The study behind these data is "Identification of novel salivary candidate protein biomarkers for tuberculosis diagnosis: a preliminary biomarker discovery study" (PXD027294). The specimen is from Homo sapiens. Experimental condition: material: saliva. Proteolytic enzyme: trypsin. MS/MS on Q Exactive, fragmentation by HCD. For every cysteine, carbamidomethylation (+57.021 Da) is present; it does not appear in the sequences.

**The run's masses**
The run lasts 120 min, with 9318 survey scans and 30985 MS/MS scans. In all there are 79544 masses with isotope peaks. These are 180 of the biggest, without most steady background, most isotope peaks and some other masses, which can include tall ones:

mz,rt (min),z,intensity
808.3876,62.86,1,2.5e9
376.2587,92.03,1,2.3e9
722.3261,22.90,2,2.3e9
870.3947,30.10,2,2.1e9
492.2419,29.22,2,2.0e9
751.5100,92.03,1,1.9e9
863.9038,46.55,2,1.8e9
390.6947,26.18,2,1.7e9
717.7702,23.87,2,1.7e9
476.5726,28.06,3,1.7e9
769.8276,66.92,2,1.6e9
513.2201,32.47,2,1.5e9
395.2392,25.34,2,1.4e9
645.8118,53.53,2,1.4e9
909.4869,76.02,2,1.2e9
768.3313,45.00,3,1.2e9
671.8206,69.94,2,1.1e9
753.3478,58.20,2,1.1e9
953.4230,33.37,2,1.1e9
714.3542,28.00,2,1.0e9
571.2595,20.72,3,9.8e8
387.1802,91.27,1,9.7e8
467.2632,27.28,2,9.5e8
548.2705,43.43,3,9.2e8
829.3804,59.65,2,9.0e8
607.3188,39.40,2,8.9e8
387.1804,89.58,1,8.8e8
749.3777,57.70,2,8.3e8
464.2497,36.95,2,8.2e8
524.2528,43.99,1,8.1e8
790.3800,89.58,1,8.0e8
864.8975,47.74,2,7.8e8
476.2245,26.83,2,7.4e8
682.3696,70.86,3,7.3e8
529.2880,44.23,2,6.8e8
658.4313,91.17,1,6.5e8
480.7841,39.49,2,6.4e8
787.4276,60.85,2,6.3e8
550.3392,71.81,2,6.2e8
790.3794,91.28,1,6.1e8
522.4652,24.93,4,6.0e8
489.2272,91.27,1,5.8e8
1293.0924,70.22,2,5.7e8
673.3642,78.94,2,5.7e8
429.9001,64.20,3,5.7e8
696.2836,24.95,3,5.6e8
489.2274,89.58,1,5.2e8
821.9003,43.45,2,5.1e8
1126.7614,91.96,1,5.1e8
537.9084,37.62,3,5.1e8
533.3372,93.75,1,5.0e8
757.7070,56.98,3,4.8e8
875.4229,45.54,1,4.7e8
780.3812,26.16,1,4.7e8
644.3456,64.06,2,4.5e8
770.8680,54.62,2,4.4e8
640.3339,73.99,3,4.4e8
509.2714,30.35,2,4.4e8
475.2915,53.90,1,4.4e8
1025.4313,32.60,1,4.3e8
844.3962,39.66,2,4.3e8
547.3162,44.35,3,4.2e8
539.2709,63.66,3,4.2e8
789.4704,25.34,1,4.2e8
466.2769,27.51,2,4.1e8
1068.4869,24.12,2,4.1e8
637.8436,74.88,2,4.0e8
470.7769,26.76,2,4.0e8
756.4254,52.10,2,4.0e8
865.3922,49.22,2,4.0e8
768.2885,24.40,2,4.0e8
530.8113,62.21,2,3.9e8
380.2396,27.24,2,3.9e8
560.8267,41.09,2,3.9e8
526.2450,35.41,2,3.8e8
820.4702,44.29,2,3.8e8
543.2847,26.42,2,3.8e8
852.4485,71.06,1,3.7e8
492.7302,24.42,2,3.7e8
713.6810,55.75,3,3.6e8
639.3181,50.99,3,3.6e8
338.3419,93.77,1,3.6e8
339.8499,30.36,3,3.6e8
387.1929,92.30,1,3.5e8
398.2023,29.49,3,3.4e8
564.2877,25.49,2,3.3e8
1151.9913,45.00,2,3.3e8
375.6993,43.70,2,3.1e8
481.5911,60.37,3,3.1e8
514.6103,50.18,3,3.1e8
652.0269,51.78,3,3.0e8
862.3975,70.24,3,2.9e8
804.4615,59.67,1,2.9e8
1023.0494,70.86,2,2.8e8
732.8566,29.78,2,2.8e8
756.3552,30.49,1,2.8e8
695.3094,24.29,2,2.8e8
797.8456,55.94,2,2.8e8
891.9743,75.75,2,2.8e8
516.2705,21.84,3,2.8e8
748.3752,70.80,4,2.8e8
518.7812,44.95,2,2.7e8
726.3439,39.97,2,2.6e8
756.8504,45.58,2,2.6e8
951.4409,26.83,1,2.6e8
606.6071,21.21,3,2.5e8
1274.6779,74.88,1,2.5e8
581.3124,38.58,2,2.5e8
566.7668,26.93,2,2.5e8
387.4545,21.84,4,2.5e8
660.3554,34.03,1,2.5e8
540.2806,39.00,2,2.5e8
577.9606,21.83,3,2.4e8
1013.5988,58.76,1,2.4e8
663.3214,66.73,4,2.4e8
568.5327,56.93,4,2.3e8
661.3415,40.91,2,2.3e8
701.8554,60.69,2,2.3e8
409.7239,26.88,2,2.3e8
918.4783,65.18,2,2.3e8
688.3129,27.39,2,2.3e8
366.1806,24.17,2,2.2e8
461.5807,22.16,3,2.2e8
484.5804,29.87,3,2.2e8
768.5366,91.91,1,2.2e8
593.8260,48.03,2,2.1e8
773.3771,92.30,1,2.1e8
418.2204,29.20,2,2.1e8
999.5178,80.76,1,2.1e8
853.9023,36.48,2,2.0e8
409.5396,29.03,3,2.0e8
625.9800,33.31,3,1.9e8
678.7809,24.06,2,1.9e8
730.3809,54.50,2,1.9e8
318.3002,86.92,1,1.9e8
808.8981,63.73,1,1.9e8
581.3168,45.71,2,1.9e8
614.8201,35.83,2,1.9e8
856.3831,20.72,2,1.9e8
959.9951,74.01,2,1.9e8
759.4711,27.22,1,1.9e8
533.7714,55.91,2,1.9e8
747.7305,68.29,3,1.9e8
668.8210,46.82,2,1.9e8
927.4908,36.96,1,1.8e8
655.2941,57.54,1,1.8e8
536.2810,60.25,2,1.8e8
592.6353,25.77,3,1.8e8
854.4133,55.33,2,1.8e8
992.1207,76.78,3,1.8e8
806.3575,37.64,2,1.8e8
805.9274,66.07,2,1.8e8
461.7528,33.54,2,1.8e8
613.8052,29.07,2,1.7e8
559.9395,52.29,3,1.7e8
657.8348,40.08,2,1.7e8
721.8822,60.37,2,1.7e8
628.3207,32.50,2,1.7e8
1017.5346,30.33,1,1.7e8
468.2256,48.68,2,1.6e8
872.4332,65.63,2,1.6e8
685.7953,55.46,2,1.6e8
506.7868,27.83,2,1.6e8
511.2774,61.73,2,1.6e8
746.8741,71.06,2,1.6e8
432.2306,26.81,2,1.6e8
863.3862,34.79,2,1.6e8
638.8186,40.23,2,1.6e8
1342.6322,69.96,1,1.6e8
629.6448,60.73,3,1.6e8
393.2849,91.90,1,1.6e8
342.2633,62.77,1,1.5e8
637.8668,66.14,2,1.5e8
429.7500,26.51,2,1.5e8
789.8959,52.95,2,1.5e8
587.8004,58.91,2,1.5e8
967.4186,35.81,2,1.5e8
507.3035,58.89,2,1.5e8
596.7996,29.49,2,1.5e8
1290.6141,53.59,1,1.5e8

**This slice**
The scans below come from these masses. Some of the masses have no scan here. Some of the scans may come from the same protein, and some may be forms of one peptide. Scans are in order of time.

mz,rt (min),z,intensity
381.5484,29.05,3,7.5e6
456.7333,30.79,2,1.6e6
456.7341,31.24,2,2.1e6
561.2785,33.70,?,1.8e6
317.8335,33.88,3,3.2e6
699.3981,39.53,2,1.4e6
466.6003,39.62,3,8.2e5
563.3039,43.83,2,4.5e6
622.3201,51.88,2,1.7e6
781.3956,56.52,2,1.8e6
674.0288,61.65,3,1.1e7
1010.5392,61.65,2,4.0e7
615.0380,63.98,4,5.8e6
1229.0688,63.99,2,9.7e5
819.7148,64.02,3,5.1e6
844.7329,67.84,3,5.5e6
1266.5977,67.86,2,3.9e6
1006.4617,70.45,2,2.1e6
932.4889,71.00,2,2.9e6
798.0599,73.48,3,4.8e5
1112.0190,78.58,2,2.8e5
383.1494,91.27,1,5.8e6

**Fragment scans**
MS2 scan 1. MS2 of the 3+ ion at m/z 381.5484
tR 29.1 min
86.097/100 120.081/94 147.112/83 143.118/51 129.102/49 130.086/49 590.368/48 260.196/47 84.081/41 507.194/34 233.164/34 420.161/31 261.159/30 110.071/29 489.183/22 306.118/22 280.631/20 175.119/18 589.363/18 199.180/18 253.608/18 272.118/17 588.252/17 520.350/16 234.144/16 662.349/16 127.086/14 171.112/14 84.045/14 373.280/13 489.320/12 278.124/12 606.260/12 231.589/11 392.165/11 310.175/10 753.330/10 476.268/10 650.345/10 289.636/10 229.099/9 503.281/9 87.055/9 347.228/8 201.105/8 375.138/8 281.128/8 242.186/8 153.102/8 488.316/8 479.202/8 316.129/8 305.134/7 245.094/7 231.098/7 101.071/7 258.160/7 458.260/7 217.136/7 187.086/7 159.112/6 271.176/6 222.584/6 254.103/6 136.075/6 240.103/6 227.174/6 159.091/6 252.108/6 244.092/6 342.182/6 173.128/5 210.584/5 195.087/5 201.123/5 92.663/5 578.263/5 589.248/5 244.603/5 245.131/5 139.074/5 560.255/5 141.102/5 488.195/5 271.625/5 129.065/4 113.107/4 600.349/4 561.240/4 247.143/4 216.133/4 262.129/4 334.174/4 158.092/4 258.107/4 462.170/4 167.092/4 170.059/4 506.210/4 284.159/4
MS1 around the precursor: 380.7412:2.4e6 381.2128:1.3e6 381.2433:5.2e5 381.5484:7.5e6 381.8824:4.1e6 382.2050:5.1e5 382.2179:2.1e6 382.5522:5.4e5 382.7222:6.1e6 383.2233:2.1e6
Assigned peaks: 147.112 = y1, 260.196 = y2, 373.280 = y3, 520.350 = y4, 129.102 = y1-H2O, 130.086 = y1-NH3, 242.186 = y2-H2O, 305.134 = b3-H2O, 306.118 = b3-NH3, 420.161 = b4-NH3, 210.584 = b4-NH3²⁺, 506.210 = b5-H2O, 507.194 = b5-NH3, 253.608 = b5-H2O²⁺, 254.103 = b5-NH3²⁺, 606.260 = b6-NH3, 753.330 = b7-NH3, 101.071 = a1, 158.092 = a2, 167.092 = GH-CO internal, 195.087 = GH internal, 199.180 = LI-CO internal, 227.174 = LI internal, 233.164 = FL-CO internal, 247.143 = VF internal, 252.108 = HN internal, 261.159 = FL internal, 334.174 = SVF internal, 84.045 = imm. Q-NH3, 84.081 = imm. K-NH3, 86.097 = imm. L/I, 87.055 = imm. N, 110.071 = imm. H, 120.081 = imm. F
ID: QGHNSVFLIK 90%

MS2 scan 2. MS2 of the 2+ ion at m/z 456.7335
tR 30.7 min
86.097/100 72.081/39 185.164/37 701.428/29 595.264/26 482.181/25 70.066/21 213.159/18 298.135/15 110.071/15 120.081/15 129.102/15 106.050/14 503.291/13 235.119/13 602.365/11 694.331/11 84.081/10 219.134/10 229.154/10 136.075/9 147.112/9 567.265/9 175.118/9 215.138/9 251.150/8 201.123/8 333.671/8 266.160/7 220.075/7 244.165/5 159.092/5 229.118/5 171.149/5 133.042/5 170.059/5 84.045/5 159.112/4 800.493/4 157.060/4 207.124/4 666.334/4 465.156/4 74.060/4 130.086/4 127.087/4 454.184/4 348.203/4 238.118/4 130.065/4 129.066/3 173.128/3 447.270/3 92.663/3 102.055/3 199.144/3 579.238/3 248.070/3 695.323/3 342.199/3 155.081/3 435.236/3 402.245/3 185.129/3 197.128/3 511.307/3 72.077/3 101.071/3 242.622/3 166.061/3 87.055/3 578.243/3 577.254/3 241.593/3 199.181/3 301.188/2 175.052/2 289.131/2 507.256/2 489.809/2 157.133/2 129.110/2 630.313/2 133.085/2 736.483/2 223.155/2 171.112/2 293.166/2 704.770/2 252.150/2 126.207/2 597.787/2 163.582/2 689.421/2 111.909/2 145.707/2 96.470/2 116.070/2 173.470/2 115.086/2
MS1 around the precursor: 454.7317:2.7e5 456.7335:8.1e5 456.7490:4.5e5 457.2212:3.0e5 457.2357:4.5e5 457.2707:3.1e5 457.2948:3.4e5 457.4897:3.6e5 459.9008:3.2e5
Assigned peaks: 106.050 = y1, 219.134 = y2, 248.070 = b2, 482.181 = b4, 241.593 = b4²⁺, 595.264 = b5, 298.135 = b5²⁺, 694.331 = b6, 201.123 = y2-H2O, 577.254 = b5-H2O, 289.131 = b5-H2O²⁺, 133.042 = a1, 220.075 = a2, 454.184 = a4, 666.334 = a6, 185.164 = LV-CO internal, 207.124 = PH-CO internal, 213.159 = LV internal, 223.155 = HL-CO internal, 235.119 = PH internal, 251.150 = HL internal, 348.203 = PHL internal, 435.236 = SPHL internal, 447.270 = PHLV internal, 70.066 = imm. P, 72.081 = imm. V, 86.097 = imm. L/I, 110.071 = imm. H
ID: CSPHLVLS 90%

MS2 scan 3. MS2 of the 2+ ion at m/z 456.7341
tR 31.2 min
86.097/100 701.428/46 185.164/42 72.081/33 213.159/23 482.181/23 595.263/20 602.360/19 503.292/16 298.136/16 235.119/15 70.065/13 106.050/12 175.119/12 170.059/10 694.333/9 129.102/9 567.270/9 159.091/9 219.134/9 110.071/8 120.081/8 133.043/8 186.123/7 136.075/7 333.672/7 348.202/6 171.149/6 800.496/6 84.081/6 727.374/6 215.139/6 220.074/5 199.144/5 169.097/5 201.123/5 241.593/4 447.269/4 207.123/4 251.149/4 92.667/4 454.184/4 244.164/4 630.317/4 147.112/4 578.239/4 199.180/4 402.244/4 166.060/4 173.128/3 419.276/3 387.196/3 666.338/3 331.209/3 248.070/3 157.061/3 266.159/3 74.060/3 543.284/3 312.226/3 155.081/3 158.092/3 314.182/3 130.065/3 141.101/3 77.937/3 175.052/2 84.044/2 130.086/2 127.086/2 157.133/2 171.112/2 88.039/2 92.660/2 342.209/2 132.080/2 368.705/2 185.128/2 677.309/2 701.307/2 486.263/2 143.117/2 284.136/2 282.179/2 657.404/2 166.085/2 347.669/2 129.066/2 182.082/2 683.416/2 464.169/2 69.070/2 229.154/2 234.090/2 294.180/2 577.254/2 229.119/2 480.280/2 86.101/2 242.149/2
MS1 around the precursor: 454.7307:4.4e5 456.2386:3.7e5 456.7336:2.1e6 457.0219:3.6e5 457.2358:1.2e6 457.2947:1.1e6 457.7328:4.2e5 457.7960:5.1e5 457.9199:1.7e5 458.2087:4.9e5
Same precursor as scan 2. The peaks in common include scan 2's b2, b4, b4²⁺, b5, b5²⁺, b6, y1 and y2.
Assigned peaks: 106.050 = y1, 219.134 = y2, 248.070 = b2, 482.181 = b4, 241.593 = b4²⁺, 595.263 = b5, 298.136 = b5²⁺, 694.333 = b6, 347.669 = b6²⁺, 88.039 = y1-H2O, 201.123 = y2-H2O, 464.169 = b4-H2O, 577.254 = b5-H2O, 133.043 = a1, 220.074 = a2, 454.184 = a4, 567.270 = a5, 666.338 = a6, 348.202 = PHL internal, 447.269 = PHLV internal, 70.065 = imm. P, 72.081 = imm. V, 86.097 = imm. L/I, 110.071 = imm. H
ID: CSPHLVLS 90%

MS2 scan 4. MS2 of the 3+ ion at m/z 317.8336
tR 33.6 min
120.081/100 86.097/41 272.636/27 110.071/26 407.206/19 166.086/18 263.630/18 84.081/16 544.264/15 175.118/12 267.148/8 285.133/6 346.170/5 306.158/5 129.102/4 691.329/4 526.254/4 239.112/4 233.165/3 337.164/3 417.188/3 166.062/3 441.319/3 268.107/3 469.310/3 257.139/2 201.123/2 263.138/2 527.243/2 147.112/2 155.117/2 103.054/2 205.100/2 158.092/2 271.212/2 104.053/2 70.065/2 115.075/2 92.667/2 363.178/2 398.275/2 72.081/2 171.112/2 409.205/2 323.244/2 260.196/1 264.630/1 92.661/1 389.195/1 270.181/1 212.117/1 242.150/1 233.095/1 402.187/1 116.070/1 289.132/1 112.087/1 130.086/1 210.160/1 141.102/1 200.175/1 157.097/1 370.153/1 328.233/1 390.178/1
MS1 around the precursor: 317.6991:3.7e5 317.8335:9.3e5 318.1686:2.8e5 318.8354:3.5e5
Assigned peaks: 175.118 = y1, 306.158 = y2, 407.206 = y3, 544.264 = y4, 272.636 = y4²⁺, 691.329 = y5, 346.170 = y5²⁺, 158.092 = y1-NH3, 289.132 = y2-NH3, 389.195 = y3-H2O, 390.178 = y3-NH3, 526.254 = y4-H2O, 527.243 = y4-NH3, 263.630 = y4-H2O²⁺, 337.164 = y5-H2O²⁺, 233.165 = a2, 205.100 = TM-CO internal, 233.095 = TM internal, 239.112 = HT internal, 257.139 = FH-CO internal, 285.133 = FH internal, 370.153 = HTM internal, 86.097 = imm. L/I, 104.053 = imm. M, 110.071 = imm. H, 112.087 = imm. R-NH3, 120.081 = imm. F
ID: LFFHTMR 99%

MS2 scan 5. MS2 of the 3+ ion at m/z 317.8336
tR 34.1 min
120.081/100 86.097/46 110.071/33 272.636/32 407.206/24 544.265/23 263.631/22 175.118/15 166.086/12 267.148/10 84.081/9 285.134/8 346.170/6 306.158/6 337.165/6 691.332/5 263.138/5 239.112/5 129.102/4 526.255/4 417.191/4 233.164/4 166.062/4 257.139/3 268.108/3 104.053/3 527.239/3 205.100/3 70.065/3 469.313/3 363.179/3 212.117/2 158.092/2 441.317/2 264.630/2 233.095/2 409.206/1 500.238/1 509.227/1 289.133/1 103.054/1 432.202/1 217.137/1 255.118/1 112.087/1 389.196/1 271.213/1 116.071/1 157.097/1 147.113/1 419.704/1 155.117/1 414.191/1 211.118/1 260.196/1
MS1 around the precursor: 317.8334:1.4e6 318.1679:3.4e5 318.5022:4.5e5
The same precursor as scan 4. Recurring here: that scan's y1, y2, y3, y4, y4²⁺, y5 and y5²⁺.
Assigned peaks: 175.118 = y1, 306.158 = y2, 407.206 = y3, 544.265 = y4, 272.636 = y4²⁺, 691.332 = y5, 346.170 = y5²⁺, 419.704 = y6²⁺, 158.092 = y1-NH3, 289.133 = y2-NH3, 389.196 = y3-H2O, 526.255 = y4-H2O, 527.239 = y4-NH3, 263.631 = y4-H2O²⁺, 337.165 = y5-H2O²⁺, 233.164 = a2, 205.100 = TM-CO internal, 211.118 = HT-CO internal, 233.095 = TM internal, 239.112 = HT internal, 257.139 = FH-CO internal, 285.134 = FH internal, 432.202 = FFH internal, 86.097 = imm. L/I, 104.053 = imm. M, 110.071 = imm. H, 112.087 = imm. R-NH3, 120.081 = imm. F
ID: LFFHTMR 99%

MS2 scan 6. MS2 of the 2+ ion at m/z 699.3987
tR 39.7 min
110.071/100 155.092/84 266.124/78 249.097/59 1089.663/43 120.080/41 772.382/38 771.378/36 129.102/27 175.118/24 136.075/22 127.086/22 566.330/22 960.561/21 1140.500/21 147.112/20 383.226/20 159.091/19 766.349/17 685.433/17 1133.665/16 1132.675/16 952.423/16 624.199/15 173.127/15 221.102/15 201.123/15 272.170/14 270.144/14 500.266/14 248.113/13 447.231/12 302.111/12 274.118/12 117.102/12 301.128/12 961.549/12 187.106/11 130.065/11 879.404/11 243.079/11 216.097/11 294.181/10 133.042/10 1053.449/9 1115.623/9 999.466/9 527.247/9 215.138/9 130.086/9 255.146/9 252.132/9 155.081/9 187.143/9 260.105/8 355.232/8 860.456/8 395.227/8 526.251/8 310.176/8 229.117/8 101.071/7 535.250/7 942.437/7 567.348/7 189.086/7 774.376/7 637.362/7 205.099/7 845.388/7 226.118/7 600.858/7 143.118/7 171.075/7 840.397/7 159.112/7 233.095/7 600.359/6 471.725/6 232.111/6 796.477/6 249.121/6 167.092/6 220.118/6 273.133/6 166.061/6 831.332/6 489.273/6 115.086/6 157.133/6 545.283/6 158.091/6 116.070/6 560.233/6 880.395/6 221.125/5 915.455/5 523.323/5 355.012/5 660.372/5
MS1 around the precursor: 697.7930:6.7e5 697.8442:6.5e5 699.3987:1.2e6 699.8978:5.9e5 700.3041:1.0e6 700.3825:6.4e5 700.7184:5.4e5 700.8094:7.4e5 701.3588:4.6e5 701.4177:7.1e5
Assigned peaks: 147.112 = y1, 294.181 = y2, 395.227 = y3, 566.330 = y4, 637.362 = y5, 1132.675 = y10, 266.124 = b2, 129.102 = y1-H2O, 130.086 = y1-NH3, 248.113 = b2-H2O, 249.097 = b2-NH3, 252.132 = PTA-H2O internal, 270.144 = PTA internal, 383.226 = PTAI internal, 567.348 = PTAIIA internal, 101.071 = imm. Q, 110.071 = imm. H, 120.080 = imm. F
ID: HQPTAIIAK(carb)TFK 90%

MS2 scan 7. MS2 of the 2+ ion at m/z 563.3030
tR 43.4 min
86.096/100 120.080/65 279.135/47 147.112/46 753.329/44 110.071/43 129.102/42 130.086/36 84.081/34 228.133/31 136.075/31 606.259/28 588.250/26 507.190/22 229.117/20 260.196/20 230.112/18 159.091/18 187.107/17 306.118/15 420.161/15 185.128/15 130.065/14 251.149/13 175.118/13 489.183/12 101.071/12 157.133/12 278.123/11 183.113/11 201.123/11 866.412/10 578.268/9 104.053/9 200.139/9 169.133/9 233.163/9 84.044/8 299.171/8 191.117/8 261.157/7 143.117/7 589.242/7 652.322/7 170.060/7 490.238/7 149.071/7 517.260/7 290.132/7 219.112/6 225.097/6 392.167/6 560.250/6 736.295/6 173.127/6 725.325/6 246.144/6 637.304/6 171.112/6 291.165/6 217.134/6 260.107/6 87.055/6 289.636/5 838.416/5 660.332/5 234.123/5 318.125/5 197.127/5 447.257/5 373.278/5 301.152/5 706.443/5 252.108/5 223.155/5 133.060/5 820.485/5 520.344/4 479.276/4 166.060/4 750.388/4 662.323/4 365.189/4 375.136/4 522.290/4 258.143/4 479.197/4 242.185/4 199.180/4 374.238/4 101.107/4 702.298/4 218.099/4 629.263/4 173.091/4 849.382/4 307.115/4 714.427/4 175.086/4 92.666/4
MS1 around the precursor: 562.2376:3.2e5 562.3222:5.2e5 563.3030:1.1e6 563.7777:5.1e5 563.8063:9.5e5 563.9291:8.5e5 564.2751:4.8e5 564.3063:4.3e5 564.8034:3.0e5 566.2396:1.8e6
Relative to scan 1, this peptide measures about 17.03 Da lighter. Shared peaks include scan 1's y1, y2, y3 and y4.
Assigned peaks: 147.112 = y1, 260.196 = y2, 373.278 = y3, 520.344 = y4, 706.443 = y6, 820.485 = y7, 479.276 = y8²⁺, 306.118 = b3, 420.161 = b4, 507.190 = b5, 606.259 = b6, 753.329 = b7, 866.412 = b8, 129.102 = y1-H2O, 130.086 = y1-NH3, 242.185 = y2-H2O, 489.183 = b5-H2O, 588.250 = b6-H2O, 736.295 = b7-NH3, 849.382 = b8-NH3, 84.044 = a1, 278.123 = a3, 392.167 = a4, 479.197 = a5, 578.268 = a6, 838.416 = a8, 187.107 = SV internal, 233.163 = FL-CO internal, 252.108 = HN internal, 261.157 = FL internal, 301.152 = NSV internal, 447.257 = SVFL internal, 84.081 = imm. K-NH3, 86.096 = imm. L/I, 87.055 = imm. N, 101.071 = imm. Q, 101.107 = imm. K, 110.071 = imm. H, 120.080 = imm. F
ID: (pyro)-QGHNSVFLIK 90%

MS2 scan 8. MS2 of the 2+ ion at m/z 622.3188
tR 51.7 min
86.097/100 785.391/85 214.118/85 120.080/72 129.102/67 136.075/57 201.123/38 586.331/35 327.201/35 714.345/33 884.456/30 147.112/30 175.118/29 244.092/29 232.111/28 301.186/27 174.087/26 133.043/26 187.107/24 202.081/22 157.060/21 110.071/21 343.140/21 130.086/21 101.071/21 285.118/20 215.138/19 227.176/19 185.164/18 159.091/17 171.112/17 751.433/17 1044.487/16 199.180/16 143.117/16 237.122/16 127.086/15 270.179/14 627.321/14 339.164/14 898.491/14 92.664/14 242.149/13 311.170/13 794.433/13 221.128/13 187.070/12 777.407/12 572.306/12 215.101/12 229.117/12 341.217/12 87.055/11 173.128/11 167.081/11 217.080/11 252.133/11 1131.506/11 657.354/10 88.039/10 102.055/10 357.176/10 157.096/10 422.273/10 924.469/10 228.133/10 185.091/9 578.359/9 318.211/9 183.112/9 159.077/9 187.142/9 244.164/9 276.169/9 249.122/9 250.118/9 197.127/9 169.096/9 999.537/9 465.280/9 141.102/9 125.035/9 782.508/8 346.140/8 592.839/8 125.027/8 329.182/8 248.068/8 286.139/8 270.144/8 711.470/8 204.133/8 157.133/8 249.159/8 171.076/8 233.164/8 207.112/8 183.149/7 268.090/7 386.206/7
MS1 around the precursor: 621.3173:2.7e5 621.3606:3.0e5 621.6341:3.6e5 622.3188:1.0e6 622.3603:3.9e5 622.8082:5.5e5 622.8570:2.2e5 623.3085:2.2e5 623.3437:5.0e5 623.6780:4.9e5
Assigned peaks: 147.112 = y1, 318.211 = y2, 465.280 = y3, 578.359 = y4, 794.433 = y6, 202.081 = b2, 129.102 = y1-H2O, 130.086 = y1-NH3, 301.186 = y2-NH3, 777.407 = y6-NH3, 924.469 = y7-NH3, 285.118 = b3-H2O, 87.055 = a1, 174.087 = a2, 86.097 = imm. L/I, 102.055 = imm. E, 120.080 = imm. F
ID: NSTFSEIFK(carb)K 75%; something else 25%

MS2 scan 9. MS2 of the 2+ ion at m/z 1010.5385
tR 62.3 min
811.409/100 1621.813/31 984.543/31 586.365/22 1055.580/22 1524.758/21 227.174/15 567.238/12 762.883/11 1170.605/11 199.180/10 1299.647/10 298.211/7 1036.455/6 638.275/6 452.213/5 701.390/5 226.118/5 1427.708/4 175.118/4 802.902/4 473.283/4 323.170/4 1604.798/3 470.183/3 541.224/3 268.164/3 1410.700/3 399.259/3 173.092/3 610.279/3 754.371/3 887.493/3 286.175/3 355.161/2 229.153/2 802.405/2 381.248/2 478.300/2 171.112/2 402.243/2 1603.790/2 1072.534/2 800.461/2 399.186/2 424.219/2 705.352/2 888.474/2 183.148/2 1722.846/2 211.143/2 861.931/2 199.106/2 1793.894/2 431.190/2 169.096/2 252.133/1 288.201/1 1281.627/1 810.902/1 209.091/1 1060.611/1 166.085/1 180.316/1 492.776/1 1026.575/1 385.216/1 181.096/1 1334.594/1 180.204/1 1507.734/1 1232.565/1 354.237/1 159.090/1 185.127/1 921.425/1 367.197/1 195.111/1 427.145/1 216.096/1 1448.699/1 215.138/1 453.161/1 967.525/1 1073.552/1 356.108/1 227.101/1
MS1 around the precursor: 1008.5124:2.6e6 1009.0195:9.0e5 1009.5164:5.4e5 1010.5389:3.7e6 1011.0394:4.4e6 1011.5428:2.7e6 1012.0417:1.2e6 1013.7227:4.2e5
Assigned peaks: 175.118 = y1, 288.201 = y2, 402.243 = y3, 473.283 = y4, 586.365 = y5, 701.390 = y6, 800.461 = y7, 887.493 = y8, 984.543 = y9, 492.776 = y9²⁺, 1055.580 = y10, 1170.605 = y11, 1299.647 = y12, 1427.708 = y13, 1524.758 = y14, 762.883 = y14²⁺, 1621.813 = y15, 811.409 = y15²⁺, 1722.846 = y16, 861.931 = y16²⁺, 1793.894 = y17, 227.174 = b2, 298.211 = b3, 399.259 = b4, 385.216 = y3-NH3, 967.525 = y9-NH3, 1281.627 = y12-H2O, 705.352 = y13-H2O²⁺, 1507.734 = y14-NH3, 754.371 = y14-NH3²⁺, 1603.790 = y15-H2O, 1604.798 = y15-NH3, 802.405 = y15-H2O²⁺, 802.902 = y15-NH3²⁺, 381.248 = b4-H2O, 478.300 = b5-H2O, 199.180 = a2, 169.096 = AP internal, 171.112 = TP-CO internal, 173.092 = AT internal, 181.096 = TP-H2O internal, 185.127 = LA internal, 195.111 = PP internal, 199.106 = TP internal, 226.118 = PQ internal, 268.164 = LAT-H2O internal, 286.175 = LAT internal, 323.170 = PPQ internal, 355.161 = PQE internal, 367.197 = ATPP internal, 399.186 = PSVD internal, 424.219 = TPPQ internal, 452.213 = PPQE internal, 470.183 = PQED internal, 541.224 = PQEDA internal, 567.238 = PPQED internal, 638.275 = PPQEDA internal
ID: ILATPPQEDAPSVDIANIR 99%

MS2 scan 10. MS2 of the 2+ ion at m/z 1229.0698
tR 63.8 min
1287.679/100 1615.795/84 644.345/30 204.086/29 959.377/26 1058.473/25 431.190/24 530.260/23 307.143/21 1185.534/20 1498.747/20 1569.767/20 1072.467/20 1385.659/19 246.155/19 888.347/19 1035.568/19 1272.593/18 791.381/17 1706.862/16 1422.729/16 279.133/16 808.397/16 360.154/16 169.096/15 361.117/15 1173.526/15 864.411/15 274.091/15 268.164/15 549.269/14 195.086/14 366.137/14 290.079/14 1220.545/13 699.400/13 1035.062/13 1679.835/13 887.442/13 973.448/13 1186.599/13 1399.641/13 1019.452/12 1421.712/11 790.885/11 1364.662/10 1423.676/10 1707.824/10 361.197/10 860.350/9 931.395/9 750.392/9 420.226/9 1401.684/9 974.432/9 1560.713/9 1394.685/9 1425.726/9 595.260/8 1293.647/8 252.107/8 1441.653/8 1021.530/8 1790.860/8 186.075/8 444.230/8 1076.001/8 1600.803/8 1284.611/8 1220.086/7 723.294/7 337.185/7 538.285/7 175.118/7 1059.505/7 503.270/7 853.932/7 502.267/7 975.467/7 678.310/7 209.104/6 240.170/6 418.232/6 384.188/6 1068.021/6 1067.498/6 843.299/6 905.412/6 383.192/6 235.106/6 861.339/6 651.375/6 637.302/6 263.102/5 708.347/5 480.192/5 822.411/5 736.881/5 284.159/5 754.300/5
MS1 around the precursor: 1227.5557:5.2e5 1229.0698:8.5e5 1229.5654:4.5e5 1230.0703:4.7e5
Assigned peaks: 307.143 = y2, 420.226 = y3, 549.269 = y4, 678.310 = y5, 864.411 = y7, 1058.473 = y9, 1173.526 = y10, 1272.593 = y11, 1385.659 = y12, 1498.747 = y13, 1569.767 = y14, 1706.862 = y15, 853.932 = y15²⁺, 975.467 = y17²⁺, 290.079 = b2, 361.117 = b3, 888.347 = b7, 959.377 = b8, 1072.467 = b9, 1185.534 = b10, 1284.611 = b11, 1399.641 = b12, 1019.452 = b18²⁺, 1076.001 = b19²⁺, 860.350 = a7, 1220.086 = p-H2O²⁺, 1220.545 = p-NH3²⁺
ID: CEAFGWHAIIVDGHSVEELCK 99%

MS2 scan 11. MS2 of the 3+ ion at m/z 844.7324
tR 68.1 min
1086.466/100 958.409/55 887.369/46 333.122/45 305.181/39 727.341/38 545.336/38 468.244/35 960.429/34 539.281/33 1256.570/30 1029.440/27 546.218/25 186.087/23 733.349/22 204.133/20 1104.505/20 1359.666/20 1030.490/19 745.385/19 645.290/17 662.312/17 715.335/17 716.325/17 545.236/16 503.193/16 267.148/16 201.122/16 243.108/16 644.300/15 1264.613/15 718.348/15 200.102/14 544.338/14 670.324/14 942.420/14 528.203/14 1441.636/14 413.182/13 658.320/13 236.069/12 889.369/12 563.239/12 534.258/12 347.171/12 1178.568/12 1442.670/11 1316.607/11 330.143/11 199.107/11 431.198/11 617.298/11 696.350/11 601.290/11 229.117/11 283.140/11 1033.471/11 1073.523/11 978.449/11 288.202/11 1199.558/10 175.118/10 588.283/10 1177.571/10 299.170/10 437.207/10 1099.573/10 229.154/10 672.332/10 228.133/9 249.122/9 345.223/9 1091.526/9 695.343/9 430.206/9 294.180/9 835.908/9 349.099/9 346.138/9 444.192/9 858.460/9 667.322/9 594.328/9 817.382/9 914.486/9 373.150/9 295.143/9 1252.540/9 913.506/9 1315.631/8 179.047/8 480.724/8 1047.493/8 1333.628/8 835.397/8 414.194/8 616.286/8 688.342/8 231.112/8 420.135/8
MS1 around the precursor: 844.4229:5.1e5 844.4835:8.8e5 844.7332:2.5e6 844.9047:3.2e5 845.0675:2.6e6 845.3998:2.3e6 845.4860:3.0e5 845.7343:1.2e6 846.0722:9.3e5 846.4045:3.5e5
Assigned peaks: 204.133 = y2, 305.181 = y3, 468.244 = y4, 539.281 = y5, 670.324 = y6, 727.341 = y7, 887.369 = y8, 444.192 = y8²⁺, 958.409 = y9, 1029.440 = y10, 1086.466 = y11, 1199.558 = y12, 1256.570 = y13, 200.102 = b2, 347.171 = b3, 563.239 = b5, 662.312 = b6, 733.349 = b7, 978.449 = b10, 1091.526 = b11, 1333.628 = b14, 330.143 = b3-NH3, 430.206 = b4-H2O, 545.236 = b5-H2O, 546.218 = b5-NH3, 644.300 = b6-H2O, 645.290 = b6-NH3, 715.335 = b7-H2O, 716.325 = b7-NH3, 960.429 = b10-H2O, 1073.523 = b11-H2O, 1315.631 = b14-H2O, 1316.607 = b14-NH3, 186.087 = GQ internal, 201.122 = SL internal, 228.133 = GLG internal, 231.112 = FT-H2O internal, 243.108 = GQG internal, 249.122 = FT internal, 299.170 = LGQ internal, 349.099 = CGM internal, 420.135 = ACGM internal
ID: QAFTDVATGSLGQGLGAACGMAYTGK 99%

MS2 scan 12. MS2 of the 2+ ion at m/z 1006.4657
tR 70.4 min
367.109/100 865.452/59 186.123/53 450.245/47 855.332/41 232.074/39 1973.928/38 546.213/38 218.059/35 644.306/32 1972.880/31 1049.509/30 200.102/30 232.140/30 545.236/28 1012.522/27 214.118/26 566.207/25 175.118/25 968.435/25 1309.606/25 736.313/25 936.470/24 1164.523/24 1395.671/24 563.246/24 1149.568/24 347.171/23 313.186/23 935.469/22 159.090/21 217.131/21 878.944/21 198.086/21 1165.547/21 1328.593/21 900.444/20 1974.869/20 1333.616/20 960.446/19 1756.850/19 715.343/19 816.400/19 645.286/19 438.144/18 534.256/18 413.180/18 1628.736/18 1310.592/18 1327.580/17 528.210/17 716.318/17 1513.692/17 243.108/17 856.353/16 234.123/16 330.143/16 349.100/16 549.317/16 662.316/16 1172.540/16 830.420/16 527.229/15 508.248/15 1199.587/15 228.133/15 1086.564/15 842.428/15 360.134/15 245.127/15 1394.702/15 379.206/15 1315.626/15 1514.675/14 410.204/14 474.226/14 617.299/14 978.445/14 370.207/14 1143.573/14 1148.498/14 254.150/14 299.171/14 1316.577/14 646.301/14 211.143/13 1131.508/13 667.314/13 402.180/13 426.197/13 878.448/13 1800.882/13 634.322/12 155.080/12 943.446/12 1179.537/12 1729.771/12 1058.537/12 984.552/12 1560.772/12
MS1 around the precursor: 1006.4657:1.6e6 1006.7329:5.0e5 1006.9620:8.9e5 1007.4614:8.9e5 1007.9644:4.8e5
Compared with scan 11, the neutral mass is about 520.26 Da lighter. The peaks in common include scan 11's b2, b3, b5, b6, b10 and b14. Shifted by that mass: scan 11's y8 to 367.109 (y3 here), y9 to 438.144 (y4 here), y11 to 566.207 (y6 here), y13 to 736.313 (y8 here).
Assigned peaks: 367.109 = y3, 438.144 = y4, 566.207 = y6, 736.313 = y8, 200.102 = b2, 347.171 = b3, 563.246 = b5, 662.316 = b6, 978.445 = b10, 1333.616 = b14, 349.100 = y3-H2O, 330.143 = b3-NH3, 545.236 = b5-H2O, 546.213 = b5-NH3, 644.306 = b6-H2O, 645.286 = b6-NH3, 715.343 = b7-H2O, 716.318 = b7-NH3, 816.400 = b8-H2O, 960.446 = b10-H2O, 1315.626 = b14-H2O, 634.322 = a6, 228.133 = GLG internal, 243.108 = GQG internal, 299.171 = LGQ internal, 313.186 = LGAA internal, 360.134 = GAAC internal
ID: QAFTDVATGSLGQGLGAACGM 99%

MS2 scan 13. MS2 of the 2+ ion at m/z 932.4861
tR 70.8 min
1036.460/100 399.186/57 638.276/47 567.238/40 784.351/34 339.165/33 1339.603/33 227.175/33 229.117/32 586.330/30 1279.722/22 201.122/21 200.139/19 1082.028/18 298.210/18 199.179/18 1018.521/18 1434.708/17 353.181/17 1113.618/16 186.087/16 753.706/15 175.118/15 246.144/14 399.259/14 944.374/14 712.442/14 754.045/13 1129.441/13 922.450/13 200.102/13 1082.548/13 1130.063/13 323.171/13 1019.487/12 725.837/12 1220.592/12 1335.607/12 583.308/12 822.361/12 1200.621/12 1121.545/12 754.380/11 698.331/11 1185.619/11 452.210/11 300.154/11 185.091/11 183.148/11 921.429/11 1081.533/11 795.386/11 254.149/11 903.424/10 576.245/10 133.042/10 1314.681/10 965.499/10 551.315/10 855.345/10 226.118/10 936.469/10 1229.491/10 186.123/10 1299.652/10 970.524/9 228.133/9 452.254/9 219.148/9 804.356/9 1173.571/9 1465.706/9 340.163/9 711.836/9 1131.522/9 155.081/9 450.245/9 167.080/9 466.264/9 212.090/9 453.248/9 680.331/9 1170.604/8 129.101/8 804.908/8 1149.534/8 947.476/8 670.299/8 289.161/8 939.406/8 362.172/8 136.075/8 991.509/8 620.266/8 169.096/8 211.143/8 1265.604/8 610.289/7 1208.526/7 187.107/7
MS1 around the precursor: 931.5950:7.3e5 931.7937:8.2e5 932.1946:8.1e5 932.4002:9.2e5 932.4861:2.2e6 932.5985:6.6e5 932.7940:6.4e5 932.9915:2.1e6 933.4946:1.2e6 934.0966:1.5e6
Against scan 9, the neutral mass is about 156.10 Da lighter. Recurring here: that scan's b2, b3 and b4. Moved by the same mass: scan 9's y3 to 246.144 (y2 here), y15 to 1465.706 (y14 here).
Assigned peaks: 246.144 = y2, 1465.706 = y14, 227.175 = b2, 298.210 = b3, 399.259 = b4, 965.499 = b9, 1220.592 = b12, 1434.708 = b14, 228.133 = y2-H2O, 229.117 = y2-NH3, 300.154 = y3-NH3, 947.476 = b9-H2O, 1018.521 = b10-H2O, 1019.487 = b10-NH3, 199.179 = a2
ID: ILATPPQEDAPSVDIANI 90%

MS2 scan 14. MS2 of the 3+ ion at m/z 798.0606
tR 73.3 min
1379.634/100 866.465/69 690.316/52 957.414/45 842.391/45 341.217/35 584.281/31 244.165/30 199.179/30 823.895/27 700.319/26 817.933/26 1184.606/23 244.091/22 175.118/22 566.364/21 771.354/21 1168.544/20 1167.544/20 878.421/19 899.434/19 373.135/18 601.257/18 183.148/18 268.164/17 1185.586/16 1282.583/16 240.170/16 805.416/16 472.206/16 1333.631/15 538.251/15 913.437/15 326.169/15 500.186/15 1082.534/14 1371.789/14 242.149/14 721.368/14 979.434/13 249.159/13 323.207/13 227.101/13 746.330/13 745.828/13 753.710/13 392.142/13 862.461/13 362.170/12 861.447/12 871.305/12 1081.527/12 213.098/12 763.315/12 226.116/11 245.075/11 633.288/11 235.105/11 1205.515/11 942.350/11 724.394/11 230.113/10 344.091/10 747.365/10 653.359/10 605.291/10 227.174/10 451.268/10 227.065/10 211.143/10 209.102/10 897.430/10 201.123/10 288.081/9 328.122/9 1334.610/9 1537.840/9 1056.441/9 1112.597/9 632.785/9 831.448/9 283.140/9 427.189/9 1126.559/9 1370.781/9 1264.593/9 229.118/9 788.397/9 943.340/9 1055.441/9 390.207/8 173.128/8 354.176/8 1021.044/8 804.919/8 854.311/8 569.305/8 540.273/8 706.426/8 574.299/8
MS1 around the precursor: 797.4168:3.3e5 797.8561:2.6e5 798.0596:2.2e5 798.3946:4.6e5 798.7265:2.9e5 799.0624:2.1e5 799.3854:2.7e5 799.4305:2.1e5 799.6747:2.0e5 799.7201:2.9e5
Assigned peaks: 175.118 = y1, 472.206 = y3, 601.257 = y4, 700.319 = y5, 771.354 = y6, 842.391 = y7, 957.414 = y8, 1167.544 = y10, 584.281 = y10²⁺, 1282.583 = y11, 1379.634 = y12, 690.316 = y12²⁺, 823.895 = y15²⁺, 897.430 = y16²⁺, 227.174 = b2, 632.785 = y11-H2O²⁺, 633.288 = y11-NH3²⁺, 199.179 = a2, 242.149 = AAV internal, 268.164 = PGI internal, 326.169 = IPS(fo) internal, 373.135 = QDE internal, 392.142 = DEF internal, 538.251 = PS(fo)PLD internal, 1168.544 = y10 isotope
ID: LLQDEFPGIPS(fo)PLDAAVECHR 90%

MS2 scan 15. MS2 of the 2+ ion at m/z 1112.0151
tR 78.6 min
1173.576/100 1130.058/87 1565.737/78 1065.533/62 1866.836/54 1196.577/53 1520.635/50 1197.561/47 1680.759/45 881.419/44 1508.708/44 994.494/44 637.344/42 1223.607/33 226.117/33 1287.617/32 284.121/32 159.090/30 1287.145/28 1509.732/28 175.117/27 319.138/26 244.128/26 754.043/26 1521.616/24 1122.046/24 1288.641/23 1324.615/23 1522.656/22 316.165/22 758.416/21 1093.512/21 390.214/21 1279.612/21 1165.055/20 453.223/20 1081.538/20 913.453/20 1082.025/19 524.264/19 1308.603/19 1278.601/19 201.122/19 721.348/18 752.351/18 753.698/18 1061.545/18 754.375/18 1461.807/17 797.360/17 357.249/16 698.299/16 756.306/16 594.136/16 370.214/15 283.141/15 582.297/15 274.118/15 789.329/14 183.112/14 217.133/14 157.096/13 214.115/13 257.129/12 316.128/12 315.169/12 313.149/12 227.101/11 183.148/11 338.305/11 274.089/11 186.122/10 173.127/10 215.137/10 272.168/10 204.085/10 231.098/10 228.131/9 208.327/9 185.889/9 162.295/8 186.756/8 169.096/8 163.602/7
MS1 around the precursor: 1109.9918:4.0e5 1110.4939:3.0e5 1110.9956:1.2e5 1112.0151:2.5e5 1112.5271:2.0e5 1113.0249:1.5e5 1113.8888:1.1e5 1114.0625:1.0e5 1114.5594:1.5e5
Assigned peaks: 175.117 = y1, 453.223 = y3, 524.264 = y4, 637.344 = y5, 881.419 = y7, 994.494 = y8, 1065.533 = y9, 1196.577 = y10, 1324.615 = y11, 1508.708 = y13, 1565.737 = y14, 1680.759 = y15, 1866.836 = y17, 157.096 = b2, 244.128 = b3, 226.117 = b3-H2O, 313.149 = PSQ internal, 316.165 = MAL internal
ID: GVSIGEDGPSQMALEDLAMFR 90%

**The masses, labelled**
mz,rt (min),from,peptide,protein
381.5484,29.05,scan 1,QGHNSVFLIK,HPX
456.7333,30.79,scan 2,CSPHLVLS,HPX (or a close relative)
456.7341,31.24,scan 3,CSPHLVLS,HPX (or a close relative)
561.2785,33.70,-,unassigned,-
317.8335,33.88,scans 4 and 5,LFFHTMR,TKT
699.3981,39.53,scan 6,HQPTAIIAK(carb)TFK,TKT
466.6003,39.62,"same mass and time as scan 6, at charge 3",HQPTAIIAK(carb)TFK,TKT
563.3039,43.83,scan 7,(pyro)-QGHNSVFLIK,HPX
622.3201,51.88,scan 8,NSTFSEIFK(carb)K (uncertain),"TKT, if the peptide is right"
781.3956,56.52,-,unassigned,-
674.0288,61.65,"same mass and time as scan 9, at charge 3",ILATPPQEDAPSVDIANIR,TKT
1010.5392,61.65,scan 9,ILATPPQEDAPSVDIANIR,TKT
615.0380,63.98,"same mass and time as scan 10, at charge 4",CEAFGWHAIIVDGHSVEELCK,TKT
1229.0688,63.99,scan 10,CEAFGWHAIIVDGHSVEELCK,TKT
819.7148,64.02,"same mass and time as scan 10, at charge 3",CEAFGWHAIIVDGHSVEELCK,TKT
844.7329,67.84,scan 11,QAFTDVATGSLGQGLGAACGMAYTGK,TKT
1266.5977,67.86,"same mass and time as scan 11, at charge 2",QAFTDVATGSLGQGLGAACGMAYTGK,TKT
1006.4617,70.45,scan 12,QAFTDVATGSLGQGLGAACGM,TKT
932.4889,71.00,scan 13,ILATPPQEDAPSVDIANI,TKT
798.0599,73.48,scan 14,LLQDEFPGIPS(fo)PLDAAVECHR,HPX
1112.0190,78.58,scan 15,GVSIGEDGPSQMALEDLAMFR,TKT
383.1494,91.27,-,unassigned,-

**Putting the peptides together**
- Scans 1, 2, 3, 7 and 14: 3 peptides of Hemopexin (HPX, P02790). These scans cover residues 103-112, 131-151 and 257-264 of its 462 residues. 1 of the peptides could also come from a close relative.
- Scans 4, 5, 6, 9, 10, 11, 12, 13 and 15: 8 peptides of Transketolase (TKT, P29401). These scans cover residues 51-57, 115-140, 206-226, 233-244, 284-302 and 418-438 of its 623 residues. Scan 8 may belong here too.